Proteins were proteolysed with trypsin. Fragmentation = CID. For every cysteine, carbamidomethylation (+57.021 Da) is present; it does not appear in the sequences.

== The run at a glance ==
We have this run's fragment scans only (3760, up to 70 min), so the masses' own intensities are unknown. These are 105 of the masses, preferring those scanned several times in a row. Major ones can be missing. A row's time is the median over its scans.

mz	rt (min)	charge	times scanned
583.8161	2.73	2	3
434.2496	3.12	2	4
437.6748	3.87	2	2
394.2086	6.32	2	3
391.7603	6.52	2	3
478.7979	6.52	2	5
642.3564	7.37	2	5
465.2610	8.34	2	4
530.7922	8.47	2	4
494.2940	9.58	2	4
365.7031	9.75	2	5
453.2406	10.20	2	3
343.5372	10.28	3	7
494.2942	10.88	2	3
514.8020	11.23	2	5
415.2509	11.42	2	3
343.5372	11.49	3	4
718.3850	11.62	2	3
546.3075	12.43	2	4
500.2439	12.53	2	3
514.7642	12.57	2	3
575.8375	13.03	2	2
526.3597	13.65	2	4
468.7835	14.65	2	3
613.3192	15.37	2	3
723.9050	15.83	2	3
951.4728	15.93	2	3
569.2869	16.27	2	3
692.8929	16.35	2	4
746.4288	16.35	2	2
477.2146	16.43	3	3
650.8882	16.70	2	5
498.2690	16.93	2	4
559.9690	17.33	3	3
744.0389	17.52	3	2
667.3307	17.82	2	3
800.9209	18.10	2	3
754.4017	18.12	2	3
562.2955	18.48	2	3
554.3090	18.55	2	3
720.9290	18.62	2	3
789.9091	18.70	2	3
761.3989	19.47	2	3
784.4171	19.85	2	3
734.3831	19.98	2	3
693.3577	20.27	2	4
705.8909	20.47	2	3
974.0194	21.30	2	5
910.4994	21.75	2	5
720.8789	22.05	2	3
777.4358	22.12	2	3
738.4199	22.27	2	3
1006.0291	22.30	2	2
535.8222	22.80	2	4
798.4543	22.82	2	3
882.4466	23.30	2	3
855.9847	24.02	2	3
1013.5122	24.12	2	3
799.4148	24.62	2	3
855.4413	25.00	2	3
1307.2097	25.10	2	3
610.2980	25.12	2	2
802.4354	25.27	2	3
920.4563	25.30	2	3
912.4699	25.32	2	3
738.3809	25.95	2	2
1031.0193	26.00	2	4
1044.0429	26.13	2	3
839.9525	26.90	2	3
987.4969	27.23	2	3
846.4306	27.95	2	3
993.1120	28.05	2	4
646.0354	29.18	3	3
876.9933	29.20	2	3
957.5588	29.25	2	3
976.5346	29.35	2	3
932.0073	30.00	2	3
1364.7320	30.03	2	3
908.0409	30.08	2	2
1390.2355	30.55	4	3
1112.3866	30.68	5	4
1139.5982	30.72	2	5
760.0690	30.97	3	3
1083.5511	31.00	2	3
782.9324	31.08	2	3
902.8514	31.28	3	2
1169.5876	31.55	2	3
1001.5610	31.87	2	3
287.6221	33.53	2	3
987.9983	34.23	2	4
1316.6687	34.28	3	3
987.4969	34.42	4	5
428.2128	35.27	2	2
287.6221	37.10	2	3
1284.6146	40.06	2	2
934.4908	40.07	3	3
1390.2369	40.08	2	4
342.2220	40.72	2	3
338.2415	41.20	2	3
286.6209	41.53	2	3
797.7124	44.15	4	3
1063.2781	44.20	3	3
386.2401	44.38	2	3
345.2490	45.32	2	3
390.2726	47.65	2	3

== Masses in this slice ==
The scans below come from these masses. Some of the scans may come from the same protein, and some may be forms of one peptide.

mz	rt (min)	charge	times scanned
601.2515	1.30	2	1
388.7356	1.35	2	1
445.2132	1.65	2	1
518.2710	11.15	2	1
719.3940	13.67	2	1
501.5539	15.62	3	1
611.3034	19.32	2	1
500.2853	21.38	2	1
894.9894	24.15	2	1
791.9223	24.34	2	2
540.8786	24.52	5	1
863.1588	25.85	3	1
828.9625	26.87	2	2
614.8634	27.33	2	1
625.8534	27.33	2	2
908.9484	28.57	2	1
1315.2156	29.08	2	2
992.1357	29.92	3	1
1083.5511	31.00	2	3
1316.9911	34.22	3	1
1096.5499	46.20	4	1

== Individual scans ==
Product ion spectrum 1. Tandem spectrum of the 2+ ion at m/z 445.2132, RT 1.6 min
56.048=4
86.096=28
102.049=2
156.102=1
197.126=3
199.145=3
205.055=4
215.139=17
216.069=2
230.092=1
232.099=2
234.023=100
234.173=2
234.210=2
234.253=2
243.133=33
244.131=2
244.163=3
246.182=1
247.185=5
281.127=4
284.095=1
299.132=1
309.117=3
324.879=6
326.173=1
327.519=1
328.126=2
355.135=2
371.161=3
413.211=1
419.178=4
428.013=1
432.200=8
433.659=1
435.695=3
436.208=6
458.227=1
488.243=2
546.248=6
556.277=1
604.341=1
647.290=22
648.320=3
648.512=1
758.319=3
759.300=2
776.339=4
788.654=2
What it could be:
* IETNPCR (prob. 95%)
Fragment matches:
86.096 Imm-L/I
215.139 a2
243.133 b2
326.173 b3-H2O
432.200 y3
436.208 prec-H2O²⁺
458.227 b4
546.248 y4
647.290 y5
758.319 y6-H2O
759.300 y6-NH3
776.339 y6

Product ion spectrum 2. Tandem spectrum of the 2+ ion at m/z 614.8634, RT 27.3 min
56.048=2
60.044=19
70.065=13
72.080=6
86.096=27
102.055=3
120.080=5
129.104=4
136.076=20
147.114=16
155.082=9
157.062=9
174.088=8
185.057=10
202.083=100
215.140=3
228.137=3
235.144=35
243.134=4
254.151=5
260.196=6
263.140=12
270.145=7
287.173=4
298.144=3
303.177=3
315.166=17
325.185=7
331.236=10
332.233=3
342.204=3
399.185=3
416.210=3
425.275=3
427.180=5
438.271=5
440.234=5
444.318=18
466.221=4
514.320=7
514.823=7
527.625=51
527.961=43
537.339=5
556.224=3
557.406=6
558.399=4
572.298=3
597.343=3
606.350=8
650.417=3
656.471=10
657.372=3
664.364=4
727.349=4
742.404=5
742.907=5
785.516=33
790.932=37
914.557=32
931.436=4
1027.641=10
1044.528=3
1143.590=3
What it could be:
* SNIEEVLLALK (prob. 99%)
Fragment matches:
60.044 a1
72.080 Imm-V
86.096 Imm-L/I
102.055 Imm-E
129.104 y1-H2O
147.114 y1
174.088 a2
185.057 b2-NH3
202.083 b2
215.140 internal IE-CO
228.137 internal NI
243.134 internal IE
260.196 y2
287.173 a3
298.144 b3-NH3
315.166 b3
331.236 y3
342.204 internal EVL
427.180 b4-NH3
444.318 y4
514.320 y9²⁺
514.823 y9²⁺ isotope
556.224 b5-NH3
557.406 y5
606.350 prec-NH3²⁺
656.471 y6
785.516 y7
914.557 y8
1027.641 y9

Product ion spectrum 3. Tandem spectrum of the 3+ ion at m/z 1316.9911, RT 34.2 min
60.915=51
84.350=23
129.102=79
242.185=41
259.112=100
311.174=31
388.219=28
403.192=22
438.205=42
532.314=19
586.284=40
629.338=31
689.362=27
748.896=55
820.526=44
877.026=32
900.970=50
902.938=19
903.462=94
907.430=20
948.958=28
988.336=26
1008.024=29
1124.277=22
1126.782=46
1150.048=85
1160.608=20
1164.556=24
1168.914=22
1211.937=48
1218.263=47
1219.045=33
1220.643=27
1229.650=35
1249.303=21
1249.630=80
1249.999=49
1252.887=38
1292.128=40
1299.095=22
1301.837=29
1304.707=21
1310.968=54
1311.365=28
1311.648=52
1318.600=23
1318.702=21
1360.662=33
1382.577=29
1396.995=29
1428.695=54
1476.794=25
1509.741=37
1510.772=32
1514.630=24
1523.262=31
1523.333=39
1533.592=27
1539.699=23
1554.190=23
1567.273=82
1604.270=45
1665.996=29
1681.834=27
What it could be:
* SDLKPSLYVHTVATMGVNTEYFQHAVEIQGEVQTR with an M+1 precursor (prob. 20%)
* SDLKPSLYVHTVATMGVNTEYFQ[Deamidated]HAVEIQGEVQTR (prob. 15%)
Fragment matches, taking the likeliest candidate:
689.362 y6
902.938 y15²⁺
1008.024 b19²⁺
1229.650 y11
1249.303 y33³⁺
1249.630 y33³⁺ isotope
1310.968 prec-NH3³⁺
1509.741 b27²⁺
1604.270 y28²⁺

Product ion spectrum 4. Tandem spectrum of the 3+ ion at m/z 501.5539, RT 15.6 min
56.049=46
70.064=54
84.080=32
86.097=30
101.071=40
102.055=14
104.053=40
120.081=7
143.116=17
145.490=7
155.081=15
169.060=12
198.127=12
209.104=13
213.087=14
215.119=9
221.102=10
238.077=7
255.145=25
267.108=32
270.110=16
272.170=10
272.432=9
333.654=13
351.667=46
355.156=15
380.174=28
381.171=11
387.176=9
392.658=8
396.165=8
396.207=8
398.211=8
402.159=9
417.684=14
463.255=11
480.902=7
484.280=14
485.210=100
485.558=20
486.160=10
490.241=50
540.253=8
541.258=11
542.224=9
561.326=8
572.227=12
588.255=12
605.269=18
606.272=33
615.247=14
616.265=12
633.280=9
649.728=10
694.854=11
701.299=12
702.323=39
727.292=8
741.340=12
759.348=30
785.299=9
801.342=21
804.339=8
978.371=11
What it could be:
* EHFAMQGPDSMPR (prob. 99%)
Fragment matches:
70.064 Imm-P
101.071 Imm-Q
102.055 a1
104.053 Imm-M
120.081 Imm-F
155.081 internal GP
213.087 internal PD
255.145 y2-NH3
267.108 b2
270.110 internal GPD
272.170 y2
351.667 y6²⁺
380.174 y7²⁺
392.658 b7-NH3²⁺
396.165 b3-H2O
485.210 b4
490.241 y4
588.255 y5-NH3
605.269 y5
616.265 b5
702.323 y6
727.292 b6-NH3
741.340 y7-H2O
759.348 y7
801.342 b7

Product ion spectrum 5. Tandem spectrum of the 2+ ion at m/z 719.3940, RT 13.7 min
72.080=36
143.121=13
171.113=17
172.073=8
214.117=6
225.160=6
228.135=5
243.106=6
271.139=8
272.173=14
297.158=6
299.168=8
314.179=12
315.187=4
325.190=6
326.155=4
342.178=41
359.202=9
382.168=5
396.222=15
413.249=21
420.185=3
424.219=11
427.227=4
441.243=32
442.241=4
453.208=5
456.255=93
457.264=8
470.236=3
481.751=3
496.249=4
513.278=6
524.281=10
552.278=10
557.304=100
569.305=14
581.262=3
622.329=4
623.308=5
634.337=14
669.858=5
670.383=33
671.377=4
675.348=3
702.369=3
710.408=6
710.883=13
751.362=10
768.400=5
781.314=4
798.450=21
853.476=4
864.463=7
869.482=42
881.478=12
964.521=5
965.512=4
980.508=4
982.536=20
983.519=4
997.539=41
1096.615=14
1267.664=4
What it could be:
* VAGNVQAQITPSPR (prob. 99%)
Fragment matches:
72.080 Imm-V
143.121 a2
171.113 b2
172.073 internal GN
214.117 internal NV
228.135 b3
243.106 internal AGN
271.139 internal GNV
272.173 y2
299.168 internal VQA
342.178 b4
359.202 y3
413.249 a5
424.219 b5-NH3
427.227 internal VQAQ
441.243 b5
456.255 y4
552.278 b6-NH3
557.304 y5
569.305 b6
622.329 b7-H2O
623.308 b7-NH3
634.337 y12²⁺
669.858 y13²⁺
670.383 y6
710.883 prec-NH3²⁺
751.362 b8-NH3
768.400 b8
798.450 y7
864.463 b9-NH3
869.482 y8
881.478 b9
964.521 b10-H2O
965.512 b10-NH3
980.508 y9-NH3
982.536 b10
997.539 y9
1096.615 y10
1267.664 y12

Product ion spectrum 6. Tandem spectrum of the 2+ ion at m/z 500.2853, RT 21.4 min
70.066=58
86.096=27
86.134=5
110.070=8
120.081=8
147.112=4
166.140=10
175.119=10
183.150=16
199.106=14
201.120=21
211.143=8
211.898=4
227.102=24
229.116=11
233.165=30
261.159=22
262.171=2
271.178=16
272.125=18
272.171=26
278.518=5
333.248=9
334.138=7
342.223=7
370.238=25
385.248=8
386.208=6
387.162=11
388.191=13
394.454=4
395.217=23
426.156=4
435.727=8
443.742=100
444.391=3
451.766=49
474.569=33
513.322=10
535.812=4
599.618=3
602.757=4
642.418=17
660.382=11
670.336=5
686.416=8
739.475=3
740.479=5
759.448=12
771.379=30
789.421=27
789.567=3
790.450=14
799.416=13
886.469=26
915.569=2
What it could be:
* IPEFQLPR (prob. 99%)
Fragment matches:
70.066 Imm-P
86.096 Imm-L/I
120.081 Imm-F
175.119 y1
183.150 a2
199.106 internal PE-CO
211.143 b2
227.102 internal PE
272.171 y2
385.248 y3
386.208 y6-H2O²⁺
395.217 y6²⁺
443.742 y7²⁺
513.322 y4
660.382 y5
789.421 y6
886.469 y7

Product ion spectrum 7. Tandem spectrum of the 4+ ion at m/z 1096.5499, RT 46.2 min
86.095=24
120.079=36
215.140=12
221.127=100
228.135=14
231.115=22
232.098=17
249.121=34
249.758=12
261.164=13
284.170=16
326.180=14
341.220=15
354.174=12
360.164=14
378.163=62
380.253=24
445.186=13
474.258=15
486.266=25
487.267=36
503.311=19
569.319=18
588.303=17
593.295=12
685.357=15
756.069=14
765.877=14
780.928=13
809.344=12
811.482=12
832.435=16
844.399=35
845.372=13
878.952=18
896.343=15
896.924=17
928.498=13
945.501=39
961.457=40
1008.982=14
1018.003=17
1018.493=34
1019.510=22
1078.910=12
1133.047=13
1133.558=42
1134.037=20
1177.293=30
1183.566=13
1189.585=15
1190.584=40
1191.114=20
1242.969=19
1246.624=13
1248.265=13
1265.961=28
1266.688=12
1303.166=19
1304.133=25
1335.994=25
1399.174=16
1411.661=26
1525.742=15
What it could be:
* TFEPLPFLQFIN[Deamidated]LGCNLLTELSFGTFQAWHGMQFLHK (prob. 40%)
* TFEPLPFLQFINLGCNLLTELSFGTFQAWHGMQFLHK with an M+1 precursor (prob. 25%)
* TFEPLPFLQ[Deamidated]FINLGCNLLTELSFGTFQAWHGMQFLHK (prob. 10%)
* TFEPLPFLQFINLGCN[Deamidated]LLTELSFGTFQAWHGMQFLHK (prob. 10%)
Protein: LRRC37A/B like protein 1 C-terminal domain-containing protein (LOC100063851, A0A9L0T5T2)
Fragment matches, taking the likeliest candidate:
86.095 Imm-L/I
120.079 Imm-F
215.140 internal LT
221.127 a2
228.135 internal NL
231.115 b2-H2O
249.121 b2
284.170 y2
378.163 b3
445.186 internal LGCN
486.266 internal PFLQ
588.303 b5
685.357 b6
832.435 b7
844.399 y14²⁺
945.501 b8
961.457 y16²⁺
1008.982 y17-H2O²⁺
1018.003 y17²⁺
1133.047 y19²⁺
1183.566 y9
1189.585 y20²⁺
1265.961 y32³⁺
1303.166 y22²⁺
1335.994 y34³⁺
1411.661 y24²⁺
1525.742 y26²⁺

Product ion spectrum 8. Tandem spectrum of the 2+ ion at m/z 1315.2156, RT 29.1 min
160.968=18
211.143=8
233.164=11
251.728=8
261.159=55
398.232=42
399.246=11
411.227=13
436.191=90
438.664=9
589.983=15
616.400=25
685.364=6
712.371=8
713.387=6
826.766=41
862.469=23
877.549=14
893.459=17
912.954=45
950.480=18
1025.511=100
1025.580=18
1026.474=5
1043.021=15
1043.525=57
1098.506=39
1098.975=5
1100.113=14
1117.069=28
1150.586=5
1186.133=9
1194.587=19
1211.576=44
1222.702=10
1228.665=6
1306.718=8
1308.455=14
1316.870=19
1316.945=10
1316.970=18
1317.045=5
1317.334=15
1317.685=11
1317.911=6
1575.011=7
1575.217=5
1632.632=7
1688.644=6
What it could be:
* FLPISSSSAADIPVHIQIDAITALK with a sodium ion in place of a proton (+21.982 Da); the site is not settled (prob. 40%)
Fragment matches:
233.164 a2
261.159 b2
616.400 y6
893.459 b17²⁺
1043.021 b20²⁺
1098.506 b11
1211.576 b12
1222.702 y11
1306.718 prec-NH3²⁺

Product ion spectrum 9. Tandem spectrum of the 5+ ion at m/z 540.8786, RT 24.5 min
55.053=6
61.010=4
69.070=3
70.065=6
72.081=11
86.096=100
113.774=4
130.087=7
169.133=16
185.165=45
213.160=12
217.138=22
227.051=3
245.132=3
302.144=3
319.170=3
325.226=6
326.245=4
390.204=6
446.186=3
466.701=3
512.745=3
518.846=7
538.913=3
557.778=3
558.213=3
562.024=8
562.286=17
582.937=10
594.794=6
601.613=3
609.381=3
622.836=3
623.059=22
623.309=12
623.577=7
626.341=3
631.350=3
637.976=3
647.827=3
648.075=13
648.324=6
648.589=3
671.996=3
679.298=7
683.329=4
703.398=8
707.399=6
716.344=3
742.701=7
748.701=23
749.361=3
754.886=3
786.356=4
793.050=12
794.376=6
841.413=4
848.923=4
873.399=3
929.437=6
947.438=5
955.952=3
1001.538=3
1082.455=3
What it could be:
* IVLMPVHTDADIDKIQLEIQAGSR + a calcium ion in place of two protons (+37.947 Da) (site open) (prob. 40%)
Fragment matches:
70.065 Imm-P
72.081 Imm-V
86.096 Imm-L/I
185.165 a2
213.160 b2
217.138 internal LM-CO
245.132 internal LM
302.144 y3-NH3
319.170 y3
326.245 b3
390.204 y4
631.350 y6
683.329 y18³⁺
716.344 y19³⁺
748.701 y20³⁺
754.886 y13²⁺
841.413 b15-H2O²⁺
947.438 y17-NH3²⁺
955.952 y17²⁺
1001.538 y9

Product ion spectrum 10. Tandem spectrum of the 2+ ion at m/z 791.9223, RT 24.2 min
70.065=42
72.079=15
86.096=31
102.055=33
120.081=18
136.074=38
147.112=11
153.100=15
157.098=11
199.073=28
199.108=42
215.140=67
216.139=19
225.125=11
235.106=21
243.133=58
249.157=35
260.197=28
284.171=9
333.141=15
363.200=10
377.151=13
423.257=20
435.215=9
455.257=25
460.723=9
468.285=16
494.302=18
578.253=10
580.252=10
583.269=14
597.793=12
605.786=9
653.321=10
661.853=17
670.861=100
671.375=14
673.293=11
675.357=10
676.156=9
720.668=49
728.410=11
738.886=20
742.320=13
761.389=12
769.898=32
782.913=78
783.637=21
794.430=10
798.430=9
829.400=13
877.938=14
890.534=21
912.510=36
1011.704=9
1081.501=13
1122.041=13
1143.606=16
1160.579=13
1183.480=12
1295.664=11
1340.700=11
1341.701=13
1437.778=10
What it could be:
* ELPTETPLVSAYLK plus a sodium ion in place of a proton (+21.982 Da), site not determined (prob. 40%)
Fragment matches:
70.065 Imm-P
72.079 Imm-V
86.096 Imm-L/I
102.055 a1
136.074 Imm-Y
147.112 y1
199.108 internal PT
215.140 a2
225.125 b2-H2O
235.106 internal AY
243.133 b2
260.197 y2
423.257 y3
468.285 internal PLVSA
494.302 y4
661.853 y12-H2O²⁺
670.861 y12²⁺
782.913 prec-H2O²⁺
890.534 y8
1160.579 b11
1340.700 y12
1341.701 y12 isotope

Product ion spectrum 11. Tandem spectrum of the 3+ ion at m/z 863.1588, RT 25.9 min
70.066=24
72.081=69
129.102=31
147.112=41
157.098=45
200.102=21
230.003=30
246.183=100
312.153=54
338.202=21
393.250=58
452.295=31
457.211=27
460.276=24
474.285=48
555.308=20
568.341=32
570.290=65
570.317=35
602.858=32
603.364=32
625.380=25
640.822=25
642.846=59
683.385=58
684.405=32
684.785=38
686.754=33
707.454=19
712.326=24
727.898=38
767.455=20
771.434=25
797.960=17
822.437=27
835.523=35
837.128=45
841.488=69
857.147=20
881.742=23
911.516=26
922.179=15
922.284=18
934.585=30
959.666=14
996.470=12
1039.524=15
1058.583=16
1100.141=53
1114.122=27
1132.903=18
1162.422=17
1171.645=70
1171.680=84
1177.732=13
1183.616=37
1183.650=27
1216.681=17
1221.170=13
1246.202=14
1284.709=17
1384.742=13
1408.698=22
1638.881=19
What it could be:
* GVAGALRPLVQAAVTPAPEPPVLDVK and a sodium ion in place of a proton (+21.982 Da), position not fixed by the fragments (prob. 90%)
Protein: Cytochrome b-c1 complex subunit Rieske, mitochondrial (UQCRFS1, F6QGE9)
Fragment matches:
70.066 Imm-P
72.081 Imm-V
129.102 a2
147.112 y1
157.098 b2
200.102 internal QA
246.183 y2
474.285 y4
602.858 b13²⁺
603.364 b13²⁺ isotope
625.380 b7
642.846 y12²⁺
683.385 y13-H2O²⁺
727.898 y14²⁺
767.455 y7
835.523 b9
857.147 prec-H2O³⁺
934.585 b10
1114.122 b23²⁺
1171.645 b24²⁺
1171.680 y23-H2O²⁺
1183.650 y11
1221.170 b25²⁺

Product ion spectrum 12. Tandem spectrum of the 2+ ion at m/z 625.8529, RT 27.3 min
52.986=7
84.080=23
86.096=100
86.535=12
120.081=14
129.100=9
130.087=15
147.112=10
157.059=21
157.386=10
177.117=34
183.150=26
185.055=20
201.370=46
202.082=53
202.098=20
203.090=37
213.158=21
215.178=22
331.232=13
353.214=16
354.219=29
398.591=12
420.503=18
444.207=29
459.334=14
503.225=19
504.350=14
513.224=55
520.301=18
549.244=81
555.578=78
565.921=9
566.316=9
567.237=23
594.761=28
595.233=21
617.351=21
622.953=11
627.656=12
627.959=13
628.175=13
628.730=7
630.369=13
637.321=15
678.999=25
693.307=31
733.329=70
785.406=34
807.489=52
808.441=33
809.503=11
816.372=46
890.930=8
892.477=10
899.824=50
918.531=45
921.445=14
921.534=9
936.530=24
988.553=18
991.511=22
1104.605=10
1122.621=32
Compared with scan 2, this peptide measures about 21.98 Da heavier. Recurring here: that scan's b2, y1 and y3. Moved by the same mass: scan 2's y7 to 807.489, y8 to 936.530.
What it could be:
* SNIEEVLLALK, carrying a sodium ion in place of a proton (+21.982 Da) at an undetermined site (prob. 90%)
Fragment matches:
84.080 Imm-K-NH3
86.096 Imm-L/I
130.087 y1-NH3
147.112 y1
185.055 b2-NH3
202.082 b2
331.232 y3
444.207 b4
567.237 a5
595.233 b5
807.489 y7
918.531 y8-H2O
936.530 y8
991.511 b9
1104.605 b10

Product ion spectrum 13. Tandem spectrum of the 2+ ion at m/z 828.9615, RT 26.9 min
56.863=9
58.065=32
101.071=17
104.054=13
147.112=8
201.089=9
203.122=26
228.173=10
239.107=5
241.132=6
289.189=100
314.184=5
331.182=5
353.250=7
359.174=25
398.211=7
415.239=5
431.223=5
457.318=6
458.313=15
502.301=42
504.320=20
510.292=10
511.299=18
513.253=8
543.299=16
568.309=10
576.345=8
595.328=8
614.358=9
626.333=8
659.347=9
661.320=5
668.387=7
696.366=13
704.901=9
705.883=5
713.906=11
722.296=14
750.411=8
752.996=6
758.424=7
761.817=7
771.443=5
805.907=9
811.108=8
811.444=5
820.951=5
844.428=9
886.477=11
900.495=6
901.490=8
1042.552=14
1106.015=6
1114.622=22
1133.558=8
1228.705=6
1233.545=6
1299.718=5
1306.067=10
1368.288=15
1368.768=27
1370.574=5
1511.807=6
What it could be:
* MVQAITLEIFLNHK (prob. 99%)
Fragment matches:
101.071 Imm-Q
104.054 Imm-M
147.112 y1
203.122 a2
331.182 a3
359.174 b3
398.211 y3
511.299 y4
543.299 b5
614.358 y10²⁺
626.333 b6-H2O
704.901 y12-H2O²⁺
713.906 y12²⁺
771.443 y6
886.477 b8
900.495 y7
1114.622 y9

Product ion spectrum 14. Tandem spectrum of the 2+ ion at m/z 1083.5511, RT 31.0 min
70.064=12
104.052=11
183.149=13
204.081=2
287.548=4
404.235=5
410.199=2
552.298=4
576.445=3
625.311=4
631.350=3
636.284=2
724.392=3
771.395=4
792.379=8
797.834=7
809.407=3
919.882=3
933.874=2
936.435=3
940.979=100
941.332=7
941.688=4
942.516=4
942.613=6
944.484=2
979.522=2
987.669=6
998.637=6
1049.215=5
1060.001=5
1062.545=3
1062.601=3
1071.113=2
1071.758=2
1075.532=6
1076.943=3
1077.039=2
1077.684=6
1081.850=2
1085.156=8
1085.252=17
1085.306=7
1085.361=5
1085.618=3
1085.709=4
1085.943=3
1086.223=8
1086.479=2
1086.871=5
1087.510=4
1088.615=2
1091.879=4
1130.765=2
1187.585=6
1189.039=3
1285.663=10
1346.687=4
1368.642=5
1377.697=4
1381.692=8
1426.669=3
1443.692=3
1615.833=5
What it could be: no reliable match

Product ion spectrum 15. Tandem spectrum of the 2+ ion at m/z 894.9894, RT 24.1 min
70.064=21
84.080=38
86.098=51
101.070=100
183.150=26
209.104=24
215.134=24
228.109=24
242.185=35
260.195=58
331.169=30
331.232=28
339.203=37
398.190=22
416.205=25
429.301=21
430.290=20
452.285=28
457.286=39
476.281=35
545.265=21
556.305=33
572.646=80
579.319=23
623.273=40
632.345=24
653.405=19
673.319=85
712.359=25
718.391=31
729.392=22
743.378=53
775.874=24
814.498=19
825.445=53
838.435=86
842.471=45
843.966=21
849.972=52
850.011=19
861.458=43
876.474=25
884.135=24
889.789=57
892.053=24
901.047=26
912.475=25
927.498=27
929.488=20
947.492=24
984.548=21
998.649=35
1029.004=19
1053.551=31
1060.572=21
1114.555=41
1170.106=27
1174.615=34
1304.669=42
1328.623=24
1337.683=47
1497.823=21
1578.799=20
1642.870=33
What it could be:
* IPQLYNLSAACNIAIK (prob. 99%)
Fragment matches:
70.064 Imm-P
84.080 Imm-K-NH3
86.098 Imm-L/I
101.070 Imm-Q
183.150 a2
242.185 y2-H2O
260.195 y2
331.232 y3
339.203 b3
452.285 b4
712.359 b6-NH3
718.391 y6
729.392 b6
825.445 b7-NH3
838.435 y15²⁺
842.471 b7
912.475 b8-NH3
929.488 y9-H2O
947.492 y9
1053.551 b10-H2O
1060.572 y10
1174.615 y11
1328.623 b12-NH3
1337.683 y12
1578.799 y14
1642.870 b15

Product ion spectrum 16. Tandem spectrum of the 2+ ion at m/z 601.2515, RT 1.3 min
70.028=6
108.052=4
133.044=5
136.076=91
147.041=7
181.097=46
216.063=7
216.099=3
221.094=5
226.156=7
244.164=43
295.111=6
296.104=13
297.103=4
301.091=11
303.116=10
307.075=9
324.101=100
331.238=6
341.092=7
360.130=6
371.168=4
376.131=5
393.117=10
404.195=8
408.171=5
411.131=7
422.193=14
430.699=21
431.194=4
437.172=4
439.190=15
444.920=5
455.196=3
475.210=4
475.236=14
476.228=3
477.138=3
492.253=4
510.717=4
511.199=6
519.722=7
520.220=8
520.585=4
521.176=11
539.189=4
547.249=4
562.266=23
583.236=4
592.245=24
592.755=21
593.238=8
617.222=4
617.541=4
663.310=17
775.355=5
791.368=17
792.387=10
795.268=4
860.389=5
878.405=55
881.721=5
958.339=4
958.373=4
What it could be:
* YCSQTSACPK (prob. 99%)
Fragment matches:
133.044 Imm-C(cam)
136.076 Imm-Y
216.099 internal SQ
226.156 y2-H2O
244.164 y2
296.104 a2
324.101 b2
393.117 b3-H2O
404.195 y3
411.131 b3
430.699 y8-H2O²⁺
431.194 y8-NH3²⁺
475.236 y4
510.717 y9-H2O²⁺
511.199 y9-NH3²⁺
519.722 y9²⁺
520.220 y9²⁺ isotope
521.176 b4-H2O
539.189 b4
562.266 y5
592.245 prec-H2O²⁺
663.310 y6
791.368 y7
860.389 y8-H2O
878.405 y8
958.339 b8

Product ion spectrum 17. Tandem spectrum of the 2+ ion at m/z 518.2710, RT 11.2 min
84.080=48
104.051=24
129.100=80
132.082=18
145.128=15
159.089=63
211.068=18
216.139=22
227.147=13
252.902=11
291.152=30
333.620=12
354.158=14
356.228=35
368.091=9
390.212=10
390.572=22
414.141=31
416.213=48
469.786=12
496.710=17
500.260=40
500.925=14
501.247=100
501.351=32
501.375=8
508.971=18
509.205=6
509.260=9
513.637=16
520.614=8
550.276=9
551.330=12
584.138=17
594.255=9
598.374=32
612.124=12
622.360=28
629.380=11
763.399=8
What it could be:
* KMLTGSGDPK with an M+2 precursor (prob. 40%)
Protein: Ubiquinol-cytochrome c reductase hinge protein (UQCRH, A0A9L0T1L1), if the peptide is right
Fragment matches:
84.080 Imm-K-NH3
104.051 Imm-M
129.100 y1-H2O
416.213 y4

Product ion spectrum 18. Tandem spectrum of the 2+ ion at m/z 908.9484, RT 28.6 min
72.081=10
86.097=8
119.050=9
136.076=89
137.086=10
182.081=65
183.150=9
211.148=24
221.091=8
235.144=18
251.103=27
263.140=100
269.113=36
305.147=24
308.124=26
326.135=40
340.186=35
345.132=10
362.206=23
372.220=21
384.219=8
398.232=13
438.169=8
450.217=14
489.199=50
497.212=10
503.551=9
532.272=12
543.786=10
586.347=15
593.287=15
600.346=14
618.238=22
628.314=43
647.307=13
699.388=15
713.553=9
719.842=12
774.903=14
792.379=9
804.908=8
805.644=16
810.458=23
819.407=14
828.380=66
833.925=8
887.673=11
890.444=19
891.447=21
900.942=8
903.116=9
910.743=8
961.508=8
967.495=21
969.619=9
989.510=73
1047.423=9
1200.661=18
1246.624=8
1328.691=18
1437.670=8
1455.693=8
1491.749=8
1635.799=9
What it could be:
* YVVPSCLGLPLEYGSY (prob. 99%)
Fragment matches:
72.081 Imm-V
86.097 Imm-L/I
136.076 Imm-Y
182.081 y1
221.091 internal YG
235.144 a2
251.103 y2-H2O
263.140 b2
269.113 y2
308.124 y3-H2O
326.135 y3
340.186 internal PLE
362.206 b3
489.199 y4
618.238 y5
628.314 internal PSCLGL
647.307 internal PLEYGS
819.407 b7
828.380 y7
989.510 b9
1328.691 b12
1437.670 y13-H2O
1455.693 y13
1491.749 b13
1635.799 b15

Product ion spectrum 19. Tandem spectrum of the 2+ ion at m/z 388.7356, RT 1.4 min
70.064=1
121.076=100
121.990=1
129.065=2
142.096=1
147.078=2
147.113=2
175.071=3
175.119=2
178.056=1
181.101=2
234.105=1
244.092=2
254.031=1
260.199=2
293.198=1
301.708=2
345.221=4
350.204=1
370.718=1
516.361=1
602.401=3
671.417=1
What it could be:
* SSSVLRK (prob. 95%)
Fragment matches:
147.078 a2
147.113 y1
175.071 b2
234.105 a3
244.092 b3-H2O
301.708 y5²⁺
345.221 y6²⁺
602.401 y5
671.417 y6-H2O

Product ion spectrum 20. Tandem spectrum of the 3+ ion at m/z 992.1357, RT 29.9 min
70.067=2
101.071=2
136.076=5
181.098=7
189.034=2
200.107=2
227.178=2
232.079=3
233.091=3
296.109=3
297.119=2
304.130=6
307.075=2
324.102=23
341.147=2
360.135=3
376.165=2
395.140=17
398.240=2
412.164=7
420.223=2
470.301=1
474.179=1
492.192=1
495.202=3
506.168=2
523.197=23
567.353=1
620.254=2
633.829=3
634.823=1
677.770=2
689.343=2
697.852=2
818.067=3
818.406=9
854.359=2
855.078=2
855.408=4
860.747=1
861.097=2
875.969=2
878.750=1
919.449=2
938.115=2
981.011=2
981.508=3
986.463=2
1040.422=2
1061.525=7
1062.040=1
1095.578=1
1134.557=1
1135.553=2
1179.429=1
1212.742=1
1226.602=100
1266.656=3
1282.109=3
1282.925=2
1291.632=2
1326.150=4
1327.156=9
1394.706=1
What it could be:
* YCAQPSFCPNELLQPLHDLAAEASSR (prob. 90%)
Fragment matches:
70.067 Imm-P
101.071 Imm-Q
136.076 Imm-Y
227.178 internal LL
296.109 a2
324.102 b2
341.147 internal PNE
360.135 internal CAQ
395.140 b3
420.223 y4
492.192 internal PSFC
495.202 a4
506.168 b4-NH3
523.197 b4
620.254 b5
633.829 y12²⁺
689.343 y13-NH3²⁺
697.852 y13²⁺
854.359 b7
919.449 y9
981.011 y18²⁺
981.508 y18²⁺ isotope
986.463 prec-NH3³⁺
1134.557 y20²⁺
1226.602 y22²⁺
1266.656 y12
1282.109 y23-NH3²⁺
1326.150 y24²⁺
1394.706 y13

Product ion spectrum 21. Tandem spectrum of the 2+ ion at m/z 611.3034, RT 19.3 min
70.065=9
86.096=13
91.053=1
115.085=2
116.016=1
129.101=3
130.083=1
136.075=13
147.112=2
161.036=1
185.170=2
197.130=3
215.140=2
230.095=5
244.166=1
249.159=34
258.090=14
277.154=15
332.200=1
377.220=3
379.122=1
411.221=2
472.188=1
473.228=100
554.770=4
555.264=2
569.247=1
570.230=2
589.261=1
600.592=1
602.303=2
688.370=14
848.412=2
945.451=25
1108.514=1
What it could be:
* IYPCPVDVMK (prob. 99%)
Fragment matches:
70.065 Imm-P
86.096 Imm-L/I
129.101 y1-H2O
136.075 Imm-Y
147.112 y1
197.130 internal PV
230.095 internal PC-CO
249.159 a2
258.090 internal PC
277.154 b2
377.220 y3
411.221 internal PVDV
472.188 internal CPVD
473.228 y8²⁺
554.770 y9²⁺
602.303 prec-H2O²⁺
688.370 y6
848.412 y7
945.451 y8
1108.514 y9

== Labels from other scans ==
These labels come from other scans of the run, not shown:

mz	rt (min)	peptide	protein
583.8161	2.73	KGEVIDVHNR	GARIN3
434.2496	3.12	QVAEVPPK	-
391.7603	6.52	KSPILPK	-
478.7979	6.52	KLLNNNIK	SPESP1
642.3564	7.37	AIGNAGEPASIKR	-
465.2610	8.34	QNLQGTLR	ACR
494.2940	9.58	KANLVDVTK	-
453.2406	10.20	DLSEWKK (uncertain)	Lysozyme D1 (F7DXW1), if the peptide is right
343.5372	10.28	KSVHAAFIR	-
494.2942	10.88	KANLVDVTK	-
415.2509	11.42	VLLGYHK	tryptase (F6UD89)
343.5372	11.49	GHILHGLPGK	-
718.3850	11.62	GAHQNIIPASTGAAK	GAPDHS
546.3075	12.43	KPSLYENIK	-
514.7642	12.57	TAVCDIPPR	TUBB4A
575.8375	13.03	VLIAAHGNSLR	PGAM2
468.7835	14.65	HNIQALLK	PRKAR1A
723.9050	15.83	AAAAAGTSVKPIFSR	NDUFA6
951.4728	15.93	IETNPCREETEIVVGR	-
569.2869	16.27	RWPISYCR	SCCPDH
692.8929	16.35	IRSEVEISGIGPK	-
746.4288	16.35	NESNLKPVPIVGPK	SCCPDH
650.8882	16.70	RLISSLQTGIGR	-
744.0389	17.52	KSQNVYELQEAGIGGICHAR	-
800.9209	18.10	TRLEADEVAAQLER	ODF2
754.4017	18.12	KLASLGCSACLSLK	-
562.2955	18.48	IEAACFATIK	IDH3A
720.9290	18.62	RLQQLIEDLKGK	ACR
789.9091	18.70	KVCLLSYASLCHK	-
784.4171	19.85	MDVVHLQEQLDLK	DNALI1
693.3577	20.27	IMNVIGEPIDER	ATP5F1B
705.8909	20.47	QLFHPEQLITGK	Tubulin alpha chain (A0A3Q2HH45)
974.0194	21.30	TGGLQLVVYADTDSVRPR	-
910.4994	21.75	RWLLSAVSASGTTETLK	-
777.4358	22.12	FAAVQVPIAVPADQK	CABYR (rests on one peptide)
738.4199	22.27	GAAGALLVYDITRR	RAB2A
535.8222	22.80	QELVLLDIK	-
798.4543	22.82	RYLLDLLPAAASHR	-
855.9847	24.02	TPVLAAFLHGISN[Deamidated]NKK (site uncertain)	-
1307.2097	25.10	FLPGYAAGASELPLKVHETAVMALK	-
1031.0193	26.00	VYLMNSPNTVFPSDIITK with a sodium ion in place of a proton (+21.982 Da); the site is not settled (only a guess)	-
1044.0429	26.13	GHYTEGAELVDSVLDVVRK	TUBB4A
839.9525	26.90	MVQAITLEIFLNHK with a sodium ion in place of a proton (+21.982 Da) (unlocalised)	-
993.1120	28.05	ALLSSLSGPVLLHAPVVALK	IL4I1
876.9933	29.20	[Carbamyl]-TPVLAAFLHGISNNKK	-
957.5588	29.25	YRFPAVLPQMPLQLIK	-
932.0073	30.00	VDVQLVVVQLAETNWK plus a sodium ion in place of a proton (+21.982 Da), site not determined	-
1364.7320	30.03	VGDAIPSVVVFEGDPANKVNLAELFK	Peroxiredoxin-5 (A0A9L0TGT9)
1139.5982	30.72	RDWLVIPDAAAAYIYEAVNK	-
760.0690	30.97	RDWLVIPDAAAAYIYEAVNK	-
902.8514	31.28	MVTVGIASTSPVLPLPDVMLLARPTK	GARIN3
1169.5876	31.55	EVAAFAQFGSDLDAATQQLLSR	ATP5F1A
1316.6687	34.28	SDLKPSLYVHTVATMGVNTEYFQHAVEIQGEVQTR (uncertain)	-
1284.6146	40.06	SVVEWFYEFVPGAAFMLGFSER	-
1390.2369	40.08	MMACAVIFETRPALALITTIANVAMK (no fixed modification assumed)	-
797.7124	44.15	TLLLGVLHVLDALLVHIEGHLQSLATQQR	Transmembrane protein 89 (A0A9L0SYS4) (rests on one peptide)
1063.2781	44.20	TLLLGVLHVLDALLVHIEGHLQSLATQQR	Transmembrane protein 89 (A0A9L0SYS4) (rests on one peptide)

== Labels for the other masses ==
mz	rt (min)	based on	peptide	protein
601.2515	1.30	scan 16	YCSQTSACPK	-
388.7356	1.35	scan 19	SSSVLRK	-
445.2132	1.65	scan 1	IETNPCR	-
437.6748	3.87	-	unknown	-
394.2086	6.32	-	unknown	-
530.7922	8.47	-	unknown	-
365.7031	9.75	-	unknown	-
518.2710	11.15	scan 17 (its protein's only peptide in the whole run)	KMLTGSGDPK with an M+2 precursor (only a guess)	UQCRH, if the peptide is right (rests on one peptide)
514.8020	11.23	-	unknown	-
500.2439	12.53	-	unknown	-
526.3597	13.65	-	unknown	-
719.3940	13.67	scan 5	VAGNVQAQITPSPR	-
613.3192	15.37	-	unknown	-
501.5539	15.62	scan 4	EHFAMQGPDSMPR	-
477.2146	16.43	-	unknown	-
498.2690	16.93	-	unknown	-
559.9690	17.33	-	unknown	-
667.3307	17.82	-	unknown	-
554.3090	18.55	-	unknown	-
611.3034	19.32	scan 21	IYPCPVDVMK	-
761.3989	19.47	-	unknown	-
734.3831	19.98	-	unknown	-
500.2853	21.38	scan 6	IPEFQLPR	-
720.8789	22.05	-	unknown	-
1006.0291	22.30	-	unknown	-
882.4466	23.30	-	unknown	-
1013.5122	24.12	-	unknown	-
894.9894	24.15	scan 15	IPQLYNLSAACNIAIK	-
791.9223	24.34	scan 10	ELPTETPLVSAYLK + a sodium ion in place of a proton (+21.982 Da) (site open) (only a guess)	-
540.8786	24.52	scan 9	IVLMPVHTDADIDKIQLEIQAGSR with a calcium ion in place of two protons (+37.947 Da) (unlocalised) (only a guess)	-
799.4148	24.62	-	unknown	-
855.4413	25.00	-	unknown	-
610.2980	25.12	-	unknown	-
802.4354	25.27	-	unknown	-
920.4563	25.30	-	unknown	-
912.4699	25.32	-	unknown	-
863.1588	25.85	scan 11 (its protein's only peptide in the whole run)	GVAGALRPLVQAAVTPAPEPPVLDVK, carrying a sodium ion in place of a proton (+21.982 Da) at an undetermined site	UQCRFS1 (rests on one peptide)
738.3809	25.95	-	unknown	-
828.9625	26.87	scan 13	MVQAITLEIFLNHK	-
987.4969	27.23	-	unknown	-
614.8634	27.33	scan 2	SNIEEVLLALK	-
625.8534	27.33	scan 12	SNIEEVLLALK with a sodium ion in place of a proton (+21.982 Da) (unlocalised)	-
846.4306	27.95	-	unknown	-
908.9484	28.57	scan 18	YVVPSCLGLPLEYGSY	-
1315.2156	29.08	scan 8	FLPISSSSAADIPVHIQIDAITALK with a sodium ion in place of a proton (+21.982 Da) (unlocalised) (only a guess)	-
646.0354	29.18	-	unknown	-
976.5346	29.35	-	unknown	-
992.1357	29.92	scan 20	YCAQPSFCPNELLQPLHDLAAEASSR	-
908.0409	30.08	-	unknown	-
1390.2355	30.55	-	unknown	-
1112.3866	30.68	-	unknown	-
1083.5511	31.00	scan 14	unknown	-
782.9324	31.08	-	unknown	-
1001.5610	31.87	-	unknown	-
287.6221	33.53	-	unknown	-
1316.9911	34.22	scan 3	SDLKPSLYVHTVATMGVNTEYFQHAVEIQGEVQTR with an M+1 precursor (only a guess)	-
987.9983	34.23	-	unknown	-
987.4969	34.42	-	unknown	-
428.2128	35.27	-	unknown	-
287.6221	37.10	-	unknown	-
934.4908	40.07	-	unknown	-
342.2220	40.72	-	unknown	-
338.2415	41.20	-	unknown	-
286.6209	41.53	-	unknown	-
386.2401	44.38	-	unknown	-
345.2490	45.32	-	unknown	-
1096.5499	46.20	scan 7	TFEPLPFLQFIN[Deamidated]LGCNLLTELSFGTFQAWHGMQFLHK (modification uncertain)	LRRC37A/B like protein 1 C-terminal domain-containing protein (A0A9L0T5T2)
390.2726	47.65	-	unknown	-